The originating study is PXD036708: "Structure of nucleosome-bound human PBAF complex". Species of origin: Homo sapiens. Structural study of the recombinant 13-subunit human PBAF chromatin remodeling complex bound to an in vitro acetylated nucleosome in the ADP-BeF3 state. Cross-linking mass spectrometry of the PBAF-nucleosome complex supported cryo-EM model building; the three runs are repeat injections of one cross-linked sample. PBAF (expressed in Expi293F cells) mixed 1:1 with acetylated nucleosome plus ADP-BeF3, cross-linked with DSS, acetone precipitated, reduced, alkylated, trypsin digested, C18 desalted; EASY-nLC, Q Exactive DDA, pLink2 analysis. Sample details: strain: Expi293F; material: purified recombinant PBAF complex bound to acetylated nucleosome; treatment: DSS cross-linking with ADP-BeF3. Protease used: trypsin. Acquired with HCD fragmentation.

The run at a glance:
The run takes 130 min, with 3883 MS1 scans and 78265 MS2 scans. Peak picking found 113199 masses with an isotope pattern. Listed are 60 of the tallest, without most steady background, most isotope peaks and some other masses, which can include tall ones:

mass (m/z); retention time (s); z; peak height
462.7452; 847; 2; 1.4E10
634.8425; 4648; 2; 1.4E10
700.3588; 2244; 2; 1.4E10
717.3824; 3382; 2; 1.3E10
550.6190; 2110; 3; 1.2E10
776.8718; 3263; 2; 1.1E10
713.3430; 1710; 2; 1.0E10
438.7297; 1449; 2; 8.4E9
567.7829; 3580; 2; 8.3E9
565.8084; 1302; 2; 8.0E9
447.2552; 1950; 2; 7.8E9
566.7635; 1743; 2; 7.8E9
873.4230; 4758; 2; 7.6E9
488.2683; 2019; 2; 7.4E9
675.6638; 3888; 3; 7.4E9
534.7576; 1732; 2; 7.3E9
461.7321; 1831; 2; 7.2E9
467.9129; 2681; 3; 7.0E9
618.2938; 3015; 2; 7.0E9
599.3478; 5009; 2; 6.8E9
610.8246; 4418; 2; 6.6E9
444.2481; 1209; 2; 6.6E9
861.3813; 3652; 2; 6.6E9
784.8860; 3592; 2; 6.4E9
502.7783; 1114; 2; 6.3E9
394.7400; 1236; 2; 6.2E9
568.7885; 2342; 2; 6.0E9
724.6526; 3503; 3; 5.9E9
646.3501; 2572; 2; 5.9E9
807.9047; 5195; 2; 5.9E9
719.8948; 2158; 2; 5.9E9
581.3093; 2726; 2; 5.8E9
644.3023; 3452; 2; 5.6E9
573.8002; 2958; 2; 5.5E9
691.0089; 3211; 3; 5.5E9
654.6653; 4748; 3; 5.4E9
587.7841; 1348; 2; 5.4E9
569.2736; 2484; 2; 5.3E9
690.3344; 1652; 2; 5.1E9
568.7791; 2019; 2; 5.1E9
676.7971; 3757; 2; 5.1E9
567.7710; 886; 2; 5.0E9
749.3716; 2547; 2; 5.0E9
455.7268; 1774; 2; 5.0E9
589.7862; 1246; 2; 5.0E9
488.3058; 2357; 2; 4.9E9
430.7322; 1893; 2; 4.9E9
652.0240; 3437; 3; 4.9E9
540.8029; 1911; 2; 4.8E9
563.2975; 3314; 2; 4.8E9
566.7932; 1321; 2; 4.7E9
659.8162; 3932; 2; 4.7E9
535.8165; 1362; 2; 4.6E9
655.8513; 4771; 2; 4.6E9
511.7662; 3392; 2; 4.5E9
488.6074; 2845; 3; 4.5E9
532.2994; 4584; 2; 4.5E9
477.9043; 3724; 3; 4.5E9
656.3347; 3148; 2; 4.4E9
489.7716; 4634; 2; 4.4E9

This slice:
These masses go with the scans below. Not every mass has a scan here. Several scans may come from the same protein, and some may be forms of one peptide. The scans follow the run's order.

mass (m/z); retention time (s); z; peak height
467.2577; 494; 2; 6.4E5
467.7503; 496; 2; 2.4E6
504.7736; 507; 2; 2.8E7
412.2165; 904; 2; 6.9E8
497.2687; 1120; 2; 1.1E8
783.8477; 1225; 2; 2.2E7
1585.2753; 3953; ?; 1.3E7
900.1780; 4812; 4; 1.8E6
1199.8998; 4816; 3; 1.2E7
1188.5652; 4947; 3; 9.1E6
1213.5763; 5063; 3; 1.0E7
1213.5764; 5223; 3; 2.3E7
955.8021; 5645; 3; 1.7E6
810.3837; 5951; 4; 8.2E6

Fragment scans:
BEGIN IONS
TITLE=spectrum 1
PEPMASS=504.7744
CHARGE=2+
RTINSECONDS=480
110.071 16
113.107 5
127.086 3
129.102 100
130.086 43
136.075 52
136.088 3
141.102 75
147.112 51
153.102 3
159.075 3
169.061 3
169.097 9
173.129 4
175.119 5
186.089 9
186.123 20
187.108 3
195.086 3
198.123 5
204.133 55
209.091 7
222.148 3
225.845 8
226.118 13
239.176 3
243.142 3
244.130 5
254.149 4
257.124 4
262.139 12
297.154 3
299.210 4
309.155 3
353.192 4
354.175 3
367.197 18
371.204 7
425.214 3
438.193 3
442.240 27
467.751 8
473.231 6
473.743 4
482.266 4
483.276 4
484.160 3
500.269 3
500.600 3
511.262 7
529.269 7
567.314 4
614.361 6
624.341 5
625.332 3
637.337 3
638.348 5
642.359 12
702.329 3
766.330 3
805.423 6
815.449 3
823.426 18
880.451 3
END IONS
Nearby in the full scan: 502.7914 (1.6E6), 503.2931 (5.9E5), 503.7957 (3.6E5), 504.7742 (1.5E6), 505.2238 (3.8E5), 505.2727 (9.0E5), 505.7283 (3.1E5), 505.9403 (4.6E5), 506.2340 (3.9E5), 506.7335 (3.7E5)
Annotation:
129.102: y1-18
130.086: y1-17
136.075: imm. Y
147.112: y1
159.075: int. AS
186.123: b1
187.108: y2-17
204.133: y2
226.118: b2-17
243.142: b2
257.124: int. GQA
353.192: b3-18
354.175: b3-17
367.197: y3
371.204: b3
425.214: b4-17
442.240: b4
511.262: b5-18
529.269: b5
567.314: y5
614.361: a6
624.341: b6-18
625.332: b6-17
638.348: y6
642.359: b6
805.423: b7
823.426: y8
Peptide call: (+57.02)-KGQASLYGK (weak, 45%); or K(+57.02)GQASLYGK (very weak, 30%)
These differ only in where the modification sits.
Protein: SWI/SNF complex subunit SMARCC1 (SMARCC1, Q92922), if the peptide is right

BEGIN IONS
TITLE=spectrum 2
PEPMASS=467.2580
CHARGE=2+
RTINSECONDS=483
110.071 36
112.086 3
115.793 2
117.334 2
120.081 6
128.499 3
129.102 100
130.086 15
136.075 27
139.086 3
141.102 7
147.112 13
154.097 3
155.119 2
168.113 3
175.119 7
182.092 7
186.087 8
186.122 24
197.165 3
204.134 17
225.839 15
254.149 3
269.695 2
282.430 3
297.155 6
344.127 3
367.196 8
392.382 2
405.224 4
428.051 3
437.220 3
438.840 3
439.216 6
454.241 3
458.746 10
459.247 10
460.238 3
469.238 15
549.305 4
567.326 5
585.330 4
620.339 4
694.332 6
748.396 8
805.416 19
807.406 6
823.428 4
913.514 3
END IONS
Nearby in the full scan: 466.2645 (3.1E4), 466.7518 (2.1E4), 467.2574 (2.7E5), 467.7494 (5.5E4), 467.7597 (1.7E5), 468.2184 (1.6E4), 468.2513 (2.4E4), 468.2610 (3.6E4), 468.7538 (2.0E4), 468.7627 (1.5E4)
Annotation:
129.102: y1-18
130.086: y1-17
136.075: imm. Y
147.112: y1
168.113: b2-18
186.122: b2
204.134: y2
254.149: int. AS(-18.01)L
297.155: b3-17
367.196: y3
454.241: b5
458.746: precursor-17^2+
459.247: precursor-17^2+ M+1
549.305: y5
567.326: b6
620.339: y6
748.396: y7
805.416: y8
Peptide call: KGQAS(-18.01)LYGK (strong, 90%)
Protein: SWI/SNF complex subunit SMARCC1 (SMARCC1, Q92922)

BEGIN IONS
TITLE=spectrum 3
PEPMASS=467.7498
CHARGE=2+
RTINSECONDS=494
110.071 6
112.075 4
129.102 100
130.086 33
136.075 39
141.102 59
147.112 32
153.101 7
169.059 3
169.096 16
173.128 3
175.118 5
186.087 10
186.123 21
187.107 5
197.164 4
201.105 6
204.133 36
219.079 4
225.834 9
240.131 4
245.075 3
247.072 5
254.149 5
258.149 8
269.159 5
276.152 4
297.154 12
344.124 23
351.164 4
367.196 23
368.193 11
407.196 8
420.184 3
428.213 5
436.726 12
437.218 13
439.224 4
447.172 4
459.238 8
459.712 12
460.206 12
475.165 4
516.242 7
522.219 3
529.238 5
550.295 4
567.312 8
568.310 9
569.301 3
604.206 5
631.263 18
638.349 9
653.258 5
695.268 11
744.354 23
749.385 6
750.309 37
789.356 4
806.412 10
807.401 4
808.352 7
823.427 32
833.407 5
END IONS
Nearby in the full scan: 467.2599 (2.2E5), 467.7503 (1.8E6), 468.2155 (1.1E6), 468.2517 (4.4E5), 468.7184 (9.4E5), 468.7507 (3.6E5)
Annotation:
129.102: y1-18
130.086: y1-17
136.075: imm. Y
147.112: y1
169.096: b2-17
186.123: b2
187.107: y2-17
204.133: y2
269.159: a3
297.154: b3
351.164: b4-17
367.196: y3
368.193: b4
437.218: b5-18
459.238: precursor-17^2+
550.295: b6-18
567.312: y5
568.310: b6
638.349: y6
749.385: y7
806.412: y8
Peptide call: KGQ(-17.03)ASLYGK (weak, 45%)
Protein: SWI/SNF complex subunit SMARCC1 (SMARCC1, Q92922), if the peptide is right

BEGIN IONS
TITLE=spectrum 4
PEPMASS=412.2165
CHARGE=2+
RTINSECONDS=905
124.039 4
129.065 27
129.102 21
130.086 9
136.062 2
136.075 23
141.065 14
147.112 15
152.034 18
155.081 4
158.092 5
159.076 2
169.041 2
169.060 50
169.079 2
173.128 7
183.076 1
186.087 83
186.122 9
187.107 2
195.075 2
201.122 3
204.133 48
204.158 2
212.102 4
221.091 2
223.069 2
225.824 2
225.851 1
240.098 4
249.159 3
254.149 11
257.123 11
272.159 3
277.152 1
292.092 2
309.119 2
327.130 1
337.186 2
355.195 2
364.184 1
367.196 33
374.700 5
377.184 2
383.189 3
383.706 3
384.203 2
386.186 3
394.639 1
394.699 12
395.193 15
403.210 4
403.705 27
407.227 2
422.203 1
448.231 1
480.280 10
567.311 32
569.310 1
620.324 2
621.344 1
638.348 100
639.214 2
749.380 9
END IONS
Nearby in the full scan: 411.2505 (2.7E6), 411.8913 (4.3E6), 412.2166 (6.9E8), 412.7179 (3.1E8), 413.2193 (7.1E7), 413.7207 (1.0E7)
Relative to scan 2, this peptide measures about 110.08 Da lighter. Recurring here: scan 2's y1, y2 and y3.
Annotation:
129.102: y1-18
130.086: y1-17
136.075: imm. Y
141.065: int. AS-18
147.112: y1
158.092: a2
159.076: int. AS
169.060: b2-17
173.128: int. SL-28
186.087: b2
186.122: y2-18
187.107: y2-17
201.122: int. SL
204.133: y2
221.091: int. YG
240.098: b3-17
249.159: int. LY-28
254.149: int. ASL-18
257.123: b3
272.159: int. ASL
277.152: int. LY
327.130: b4-17
364.184: int. SLY
367.196: y3
374.700: y7-18^2+
383.706: y7^2+
403.210: precursor-18^2+
403.705: precursor-17^2+
480.280: y4
567.311: y5
638.348: y6
749.380: y7-17
Peptide call: GQASLYGK (very strong, 99%)
Protein: SWI/SNF complex subunit SMARCC1 (SMARCC1, Q92922)

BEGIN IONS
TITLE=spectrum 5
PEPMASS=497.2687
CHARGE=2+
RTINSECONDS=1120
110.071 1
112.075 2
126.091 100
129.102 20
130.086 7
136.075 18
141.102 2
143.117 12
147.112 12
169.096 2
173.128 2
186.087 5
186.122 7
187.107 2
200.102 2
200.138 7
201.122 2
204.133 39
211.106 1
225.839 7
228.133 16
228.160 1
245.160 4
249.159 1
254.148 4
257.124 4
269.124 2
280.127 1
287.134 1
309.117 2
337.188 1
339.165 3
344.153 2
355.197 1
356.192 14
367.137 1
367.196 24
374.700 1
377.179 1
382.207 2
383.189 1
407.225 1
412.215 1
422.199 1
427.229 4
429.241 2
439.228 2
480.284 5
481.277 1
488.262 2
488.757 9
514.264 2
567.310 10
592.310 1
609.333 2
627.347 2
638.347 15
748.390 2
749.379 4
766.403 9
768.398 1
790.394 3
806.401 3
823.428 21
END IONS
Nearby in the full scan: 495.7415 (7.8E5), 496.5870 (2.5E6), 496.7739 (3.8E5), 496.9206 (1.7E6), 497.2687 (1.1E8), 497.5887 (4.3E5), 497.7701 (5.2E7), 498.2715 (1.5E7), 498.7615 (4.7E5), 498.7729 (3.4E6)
Against scan 2, the neutral mass is about 60.02 Da heavier. Recurring here: that scan's y1, y2 and y3. Moved by the same mass: scan 2's b5 to 514.264, b6 to 627.347.
Annotation:
129.102: y1-18
130.086: y1-17
136.075: imm. Y
143.117: a1
147.112: y1
173.128: int. SL-28
186.087: int. GQ
186.122: y2-18
187.107: y2-17
200.102: int. QA
200.138: a2
201.122: int. SL
204.133: y2
211.106: b2-17
228.133: b2
257.124: int. GQA
269.124: int. QAS-18
287.134: int. QAS
339.165: b3-17
344.153: int. GQAS
356.192: b3
367.196: y3
374.700: y7-18^2+
412.215: y8^2+
427.229: b4
480.284: y4
488.262: precursor-18^2+
488.757: precursor-17^2+
514.264: b5
567.310: y5
609.333: b6-18
627.347: b6
638.347: y6
748.390: y7-18
749.379: y7-17
766.403: y7
806.401: y8-17
823.428: y8
Peptide call: (+42.01)-KGQASLYGK (moderate, 70%); or K(+42.01)GQASLYGK (very weak, 20%)
These differ only in where the modification sits.
Protein: SWI/SNF complex subunit SMARCC1 (SMARCC1, Q92922)

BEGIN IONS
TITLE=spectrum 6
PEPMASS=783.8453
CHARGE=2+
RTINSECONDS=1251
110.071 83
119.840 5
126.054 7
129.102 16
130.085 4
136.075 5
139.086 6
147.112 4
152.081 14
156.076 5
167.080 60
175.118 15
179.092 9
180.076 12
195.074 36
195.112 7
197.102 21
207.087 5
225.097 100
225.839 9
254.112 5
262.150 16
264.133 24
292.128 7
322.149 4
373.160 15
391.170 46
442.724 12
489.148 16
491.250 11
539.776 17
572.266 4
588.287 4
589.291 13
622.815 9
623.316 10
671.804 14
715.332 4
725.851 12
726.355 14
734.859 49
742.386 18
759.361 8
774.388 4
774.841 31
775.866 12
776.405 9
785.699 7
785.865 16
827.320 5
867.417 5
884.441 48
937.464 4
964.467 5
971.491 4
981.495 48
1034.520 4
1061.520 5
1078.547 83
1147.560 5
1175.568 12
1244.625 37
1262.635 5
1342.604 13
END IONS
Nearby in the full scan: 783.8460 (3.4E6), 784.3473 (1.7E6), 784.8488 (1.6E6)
Annotation:
110.071: imm. H
175.118: y1
195.112: int. PP
197.102: a2
207.087: b2-18
225.097: b2
262.150: y2
322.149: b3
391.170: b4-98
442.724: y8^2+
489.148: b4
491.250: y9^2+
539.776: y10^2+
572.266: y5-17
589.291: y5
622.815: y12-98^2+
623.316: y12-98^2+ M+1
671.804: y12^2+
734.859: precursor-98^2+
774.841: precursor-18^2+
867.417: y8-17
884.441: y8
964.467: y9-17
981.495: y9
1061.520: y10-17
1078.547: y10
1147.560: y11-98
1244.625: y12-98
1342.604: y12
Peptide call: HSPS(+79.97)PPPPTPTESR (very strong, 99%)
Protein: SWI/SNF complex subunit SMARCC1 (SMARCC1, Q92922)

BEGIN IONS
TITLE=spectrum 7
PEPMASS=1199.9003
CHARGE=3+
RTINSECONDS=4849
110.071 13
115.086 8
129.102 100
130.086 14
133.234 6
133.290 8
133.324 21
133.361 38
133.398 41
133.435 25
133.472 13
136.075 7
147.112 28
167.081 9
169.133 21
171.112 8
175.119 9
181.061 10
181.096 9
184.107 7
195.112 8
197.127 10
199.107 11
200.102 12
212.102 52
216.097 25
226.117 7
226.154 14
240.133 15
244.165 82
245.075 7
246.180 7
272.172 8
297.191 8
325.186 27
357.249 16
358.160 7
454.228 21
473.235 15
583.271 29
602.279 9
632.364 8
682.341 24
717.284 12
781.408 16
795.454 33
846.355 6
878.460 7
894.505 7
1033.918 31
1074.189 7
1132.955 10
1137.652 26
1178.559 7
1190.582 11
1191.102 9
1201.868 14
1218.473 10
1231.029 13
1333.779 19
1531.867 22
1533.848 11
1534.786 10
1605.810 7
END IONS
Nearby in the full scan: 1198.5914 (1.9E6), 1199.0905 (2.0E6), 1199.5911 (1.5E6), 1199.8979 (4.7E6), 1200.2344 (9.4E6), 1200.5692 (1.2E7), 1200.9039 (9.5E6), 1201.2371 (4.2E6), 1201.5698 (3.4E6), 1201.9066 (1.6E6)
Annotation:
129.102: y1-18
130.086: y1-17
147.112: y1
216.097: b2
226.154: y2-18
244.165: y2
325.186: int. PNI
357.249: y3
358.160: int. EDL
454.228: int. PNIE
473.235: b4
583.271: int. PNIEE
602.279: b5
682.341: int. PNIEEV
795.454: y7-18
1033.918: b17^2+
1137.652: y10
1218.473: b10
1231.029: b21^2+
1333.779: y12
1531.867: y14
Peptide call: SQKEEDEQEDLTKDM(+15.99)EDPTPVPNIEEVVLPK (strong, 90%)
Protein: SWI/SNF complex subunit SMARCC1 (SMARCC1, Q92922)

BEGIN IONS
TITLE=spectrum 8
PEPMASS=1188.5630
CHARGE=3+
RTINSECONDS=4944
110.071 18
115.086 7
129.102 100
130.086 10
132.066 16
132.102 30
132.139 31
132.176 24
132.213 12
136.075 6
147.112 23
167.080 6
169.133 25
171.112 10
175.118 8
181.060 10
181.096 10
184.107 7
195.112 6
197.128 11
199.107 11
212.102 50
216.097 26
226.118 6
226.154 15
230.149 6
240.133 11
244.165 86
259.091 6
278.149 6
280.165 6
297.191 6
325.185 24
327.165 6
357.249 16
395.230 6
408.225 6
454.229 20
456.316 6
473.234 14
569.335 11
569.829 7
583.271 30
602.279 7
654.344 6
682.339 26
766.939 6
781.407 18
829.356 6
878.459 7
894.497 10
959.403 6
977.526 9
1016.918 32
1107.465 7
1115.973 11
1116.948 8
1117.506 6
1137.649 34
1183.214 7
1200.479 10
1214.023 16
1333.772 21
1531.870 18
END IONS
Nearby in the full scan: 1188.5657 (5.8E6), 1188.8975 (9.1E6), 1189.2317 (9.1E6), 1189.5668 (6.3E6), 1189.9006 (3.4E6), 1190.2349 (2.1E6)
Annotation:
129.102: y1-18
130.086: y1-17
147.112: y1
216.097: b2
226.154: y2-18
244.165: y2
325.185: int. PNI
327.165: b3-17
357.249: y3
395.230: int. PTPV
408.225: int. PVPN
454.229: int. PNIE
456.316: y4
473.234: b4
569.335: y10^2+
583.271: int. PNIEE
602.279: b5
682.339: int. PNIEEV
829.356: b14^2+
959.403: b16^2+
1016.918: b17^2+
1107.465: b19-17^2+
1115.973: b19^2+
1137.649: y10
1214.023: b21^2+
1333.772: y12
1531.870: y14
Peptide call: SQKEED(-18.01)EQEDLTKDMEDPTPVPNIEEVVLPK (very weak, 10%); or SQKEEDEQED(-18.01)LTKDMEDPTPVPNIEEVVLPK (very weak, 10%); or SQKEEDE(-18.01)QEDLTKDMEDPTPVPNIEEVVLPK (very weak, 5%); or SQKEEDEQE(-18.01)DLTKDMEDPTPVPNIEEVVLPK (very weak, 5%)
These differ only in where the modification sits.
Protein: SWI/SNF complex subunit SMARCC1 (SMARCC1, Q92922), if the peptide is right

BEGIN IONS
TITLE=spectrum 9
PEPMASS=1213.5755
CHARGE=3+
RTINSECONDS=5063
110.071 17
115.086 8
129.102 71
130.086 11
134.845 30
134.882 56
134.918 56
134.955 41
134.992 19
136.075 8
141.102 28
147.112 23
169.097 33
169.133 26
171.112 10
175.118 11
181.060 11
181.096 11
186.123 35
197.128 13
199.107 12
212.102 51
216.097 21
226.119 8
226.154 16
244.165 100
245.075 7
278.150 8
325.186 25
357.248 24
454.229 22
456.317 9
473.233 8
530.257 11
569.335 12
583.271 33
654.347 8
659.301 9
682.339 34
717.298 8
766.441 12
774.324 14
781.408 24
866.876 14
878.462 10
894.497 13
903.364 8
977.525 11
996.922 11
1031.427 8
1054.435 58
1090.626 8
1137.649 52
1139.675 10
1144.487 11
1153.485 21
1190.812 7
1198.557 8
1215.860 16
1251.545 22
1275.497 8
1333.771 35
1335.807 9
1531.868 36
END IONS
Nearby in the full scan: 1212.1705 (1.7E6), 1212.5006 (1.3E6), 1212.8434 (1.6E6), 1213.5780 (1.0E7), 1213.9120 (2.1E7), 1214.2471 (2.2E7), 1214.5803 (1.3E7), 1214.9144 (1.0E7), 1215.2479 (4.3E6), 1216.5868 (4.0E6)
Annotation:
129.102: y1-18
130.086: y1-17
147.112: y1
216.097: b2
226.154: y2-18
244.165: y2
325.186: int. PNI
357.248: y3
454.229: int. PNIE
456.317: y4
530.257: b4
569.335: y10^2+
583.271: int. PNIEE
659.301: b5
682.339: int. PNIEEV
766.441: y14^2+
774.324: b6
866.876: b14^2+
903.364: b7
996.922: b16^2+
1031.427: b8
1054.435: b17^2+
1137.649: y10
1144.487: b19-18^2+
1153.485: b19^2+
1251.545: b21^2+
1275.497: b10
1333.771: y12
1531.868: y14
Peptide call: SQK(+57.02)EEDEQEDLTKDMEDPTPVPNIEEVVLPK (weak, 45%); or SQKE(+57.02)EDEQEDLTKDMEDPTPVPNIEEVVLPK (very weak, 15%); or SQKEE(+57.02)DEQEDLTKDMEDPTPVPNIEEVVLPK (very weak, 10%)
These differ only in where the modification sits.
Protein: SWI/SNF complex subunit SMARCC1 (SMARCC1, Q92922), if the peptide is right

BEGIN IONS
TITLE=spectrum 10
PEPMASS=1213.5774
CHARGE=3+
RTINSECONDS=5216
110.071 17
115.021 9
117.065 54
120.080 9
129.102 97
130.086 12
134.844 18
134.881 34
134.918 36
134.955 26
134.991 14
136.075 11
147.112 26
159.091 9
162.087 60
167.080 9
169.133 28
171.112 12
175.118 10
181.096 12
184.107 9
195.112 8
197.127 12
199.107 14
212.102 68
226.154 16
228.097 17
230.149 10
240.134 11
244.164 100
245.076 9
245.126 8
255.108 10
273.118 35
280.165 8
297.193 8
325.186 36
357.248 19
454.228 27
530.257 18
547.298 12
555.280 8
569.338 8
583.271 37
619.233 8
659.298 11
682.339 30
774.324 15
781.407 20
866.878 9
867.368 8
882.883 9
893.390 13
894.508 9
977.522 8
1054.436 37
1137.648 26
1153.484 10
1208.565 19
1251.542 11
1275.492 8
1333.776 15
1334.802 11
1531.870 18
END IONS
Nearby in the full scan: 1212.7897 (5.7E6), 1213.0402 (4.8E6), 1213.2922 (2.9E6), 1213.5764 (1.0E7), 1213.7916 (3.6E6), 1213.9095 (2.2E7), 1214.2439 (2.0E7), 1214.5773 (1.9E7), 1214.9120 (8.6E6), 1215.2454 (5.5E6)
Annotation:
117.065: a1
129.102: y1-18
130.086: y1-17
147.112: y1
226.154: y2-18
244.164: y2
245.126: a2
255.108: b2-18
273.118: b2
325.186: int. PNI
357.248: y3
454.228: int. PNIE
530.257: b4
583.271: int. PNIEE
659.298: b5
682.339: int. PNIEEV
774.324: b6
866.878: b14^2+
1054.436: b17^2+
1137.648: y10
1153.484: b19^2+
1251.542: b21^2+
1275.492: b10
1333.776: y12
1531.870: y14
Peptide call: (+57.02)-SQKEEDEQEDLTKDMEDPTPVPNIEEVVLPK (very weak, 35%)
Protein: SWI/SNF complex subunit SMARCC1 (SMARCC1, Q92922), if the peptide is right

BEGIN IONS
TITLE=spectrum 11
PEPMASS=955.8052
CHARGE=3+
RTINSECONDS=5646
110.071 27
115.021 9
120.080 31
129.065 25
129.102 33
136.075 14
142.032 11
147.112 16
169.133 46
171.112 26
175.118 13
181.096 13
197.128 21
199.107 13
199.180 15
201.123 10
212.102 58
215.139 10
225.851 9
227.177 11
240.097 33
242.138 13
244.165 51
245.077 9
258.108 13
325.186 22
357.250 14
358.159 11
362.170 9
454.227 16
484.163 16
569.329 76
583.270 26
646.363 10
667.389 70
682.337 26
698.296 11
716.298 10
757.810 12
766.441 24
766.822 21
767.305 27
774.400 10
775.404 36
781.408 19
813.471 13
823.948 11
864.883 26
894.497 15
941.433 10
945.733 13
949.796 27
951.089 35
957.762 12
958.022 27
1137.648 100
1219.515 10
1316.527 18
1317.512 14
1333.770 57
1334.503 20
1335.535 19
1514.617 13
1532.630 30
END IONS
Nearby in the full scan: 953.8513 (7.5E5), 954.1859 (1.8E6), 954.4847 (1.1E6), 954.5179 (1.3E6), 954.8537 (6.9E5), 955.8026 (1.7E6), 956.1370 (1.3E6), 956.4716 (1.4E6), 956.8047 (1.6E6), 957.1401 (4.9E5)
Compared with scan 7, this peptide measures about 732.29 Da lighter. Recurring here: that scan's y1, y2, y3, y10 and y12. Moved by the same mass, divided by the ion's charge: scan 7's b21^2+ to 864.883 (b15^2+ here).
Annotation:
129.102: y1-18
147.112: y1
169.133: int. PV-28
171.112: int. PT-28
181.096: int. PT-18
197.128: int. PV
199.107: int. PT
212.102: int. PN
215.139: int. LT
240.097: b2-18
244.165: y2
245.077: int. ED
258.108: b2
325.186: int. PNI
357.250: y3
358.159: int. EDL
454.227: int. PNIE
484.163: b4-18
569.329: y10^2+
583.270: int. PNIEE
667.389: y12^2+
682.337: int. PNIEEV
698.296: b6-18
757.810: b13-18^2+
766.441: y14^2+
766.822: b13^2+
813.471: y7
823.948: y15^2+
864.883: b15^2+
949.796: precursor-18^3+
1137.648: y10
1219.515: b10
1316.527: b11-18
1317.512: b11-17
1333.770: y12
1514.617: b13-18
1532.630: b13
Peptide call: EQEDLTKDMEDPTPVPNIEEVVLPK (strong, 90%)
Protein: SWI/SNF complex subunit SMARCC1 (SMARCC1, Q92922)

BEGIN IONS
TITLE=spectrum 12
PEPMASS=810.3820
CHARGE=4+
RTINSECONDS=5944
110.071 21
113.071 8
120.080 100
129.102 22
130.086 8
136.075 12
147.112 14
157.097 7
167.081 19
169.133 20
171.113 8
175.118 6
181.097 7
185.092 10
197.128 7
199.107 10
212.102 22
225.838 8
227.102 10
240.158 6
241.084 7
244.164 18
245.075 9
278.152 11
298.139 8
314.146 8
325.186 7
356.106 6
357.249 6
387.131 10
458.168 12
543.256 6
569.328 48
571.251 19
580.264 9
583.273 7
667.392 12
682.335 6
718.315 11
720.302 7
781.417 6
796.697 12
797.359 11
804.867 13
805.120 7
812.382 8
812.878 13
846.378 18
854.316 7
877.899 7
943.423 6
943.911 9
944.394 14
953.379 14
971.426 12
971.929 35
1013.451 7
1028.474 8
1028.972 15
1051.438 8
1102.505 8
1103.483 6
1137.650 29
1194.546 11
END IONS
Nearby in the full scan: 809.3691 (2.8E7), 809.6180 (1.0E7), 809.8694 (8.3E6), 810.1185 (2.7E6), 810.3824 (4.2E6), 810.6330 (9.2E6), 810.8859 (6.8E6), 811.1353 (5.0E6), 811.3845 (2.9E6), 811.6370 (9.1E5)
Compared with scan 11, this peptide measures about 373.11 Da heavier. Shared peaks include scan 11's y1, y2, y3, y10, y10^2+ and y12^2+. Moved by the same mass, divided by the ion's charge: scan 11's b13^2+ to 953.379 (b16^2+ here), b15^2+ to 1051.438 (b18^2+ here).
Annotation:
129.102: y1-18
130.086: y1-17
147.112: y1
241.084: b2-18
244.164: y2
325.186: int. PNI
356.106: b3-18
357.249: y3
569.328: y10^2+
583.273: int. PNIEE
667.392: y12^2+
682.335: int. PNIEEV
953.379: b16^2+
1051.438: b18^2+
1137.650: y10
Peptide call: EEDEQEDLTKDMEDPTPVPNIEEVVLPK (weak, 60%)
Protein: SWI/SNF complex subunit SMARCC1 (SMARCC1, Q92922), if the peptide is right

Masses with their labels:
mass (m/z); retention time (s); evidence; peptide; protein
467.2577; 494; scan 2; KGQAS(-18.01)LYGK; SMARCC1
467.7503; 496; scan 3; KGQ(-17.03)ASLYGK (only a guess); SMARCC1, if the peptide is right
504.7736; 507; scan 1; (+57.02)-KGQASLYGK (only a guess); SMARCC1, if the peptide is right
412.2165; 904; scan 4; GQASLYGK; SMARCC1
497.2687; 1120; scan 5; (+42.01)-KGQASLYGK (site uncertain); SMARCC1
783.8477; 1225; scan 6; HSPS(+79.97)PPPPTPTESR; SMARCC1
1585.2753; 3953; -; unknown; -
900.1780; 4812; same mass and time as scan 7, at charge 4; SQKEEDEQEDLTKDM(+15.99)EDPTPVPNIEEVVLPK; SMARCC1
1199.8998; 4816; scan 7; SQKEEDEQEDLTKDM(+15.99)EDPTPVPNIEEVVLPK; SMARCC1
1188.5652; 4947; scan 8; SQKEED(-18.01)EQEDLTKDMEDPTPVPNIEEVVLPK (only a guess); SMARCC1, if the peptide is right
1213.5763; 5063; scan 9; SQK(+57.02)EEDEQEDLTKDMEDPTPVPNIEEVVLPK (only a guess); SMARCC1, if the peptide is right
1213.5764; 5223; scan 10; (+57.02)-SQKEEDEQEDLTKDMEDPTPVPNIEEVVLPK (only a guess); SMARCC1, if the peptide is right
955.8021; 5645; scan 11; EQEDLTKDMEDPTPVPNIEEVVLPK; SMARCC1
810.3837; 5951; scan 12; EEDEQEDLTKDMEDPTPVPNIEEVVLPK (uncertain); SMARCC1, if the peptide is right

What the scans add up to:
- Scans 2, 4, 5, 6, 7 and 11: 5 peptides of SWI/SNF complex subunit SMARCC1 (SMARCC1, Q92922). These scans cover residues 327-340, 346-354 and 357-387 of its 1105 residues. Scans 1, 3, 8, 9, 10 and 12 may belong here too.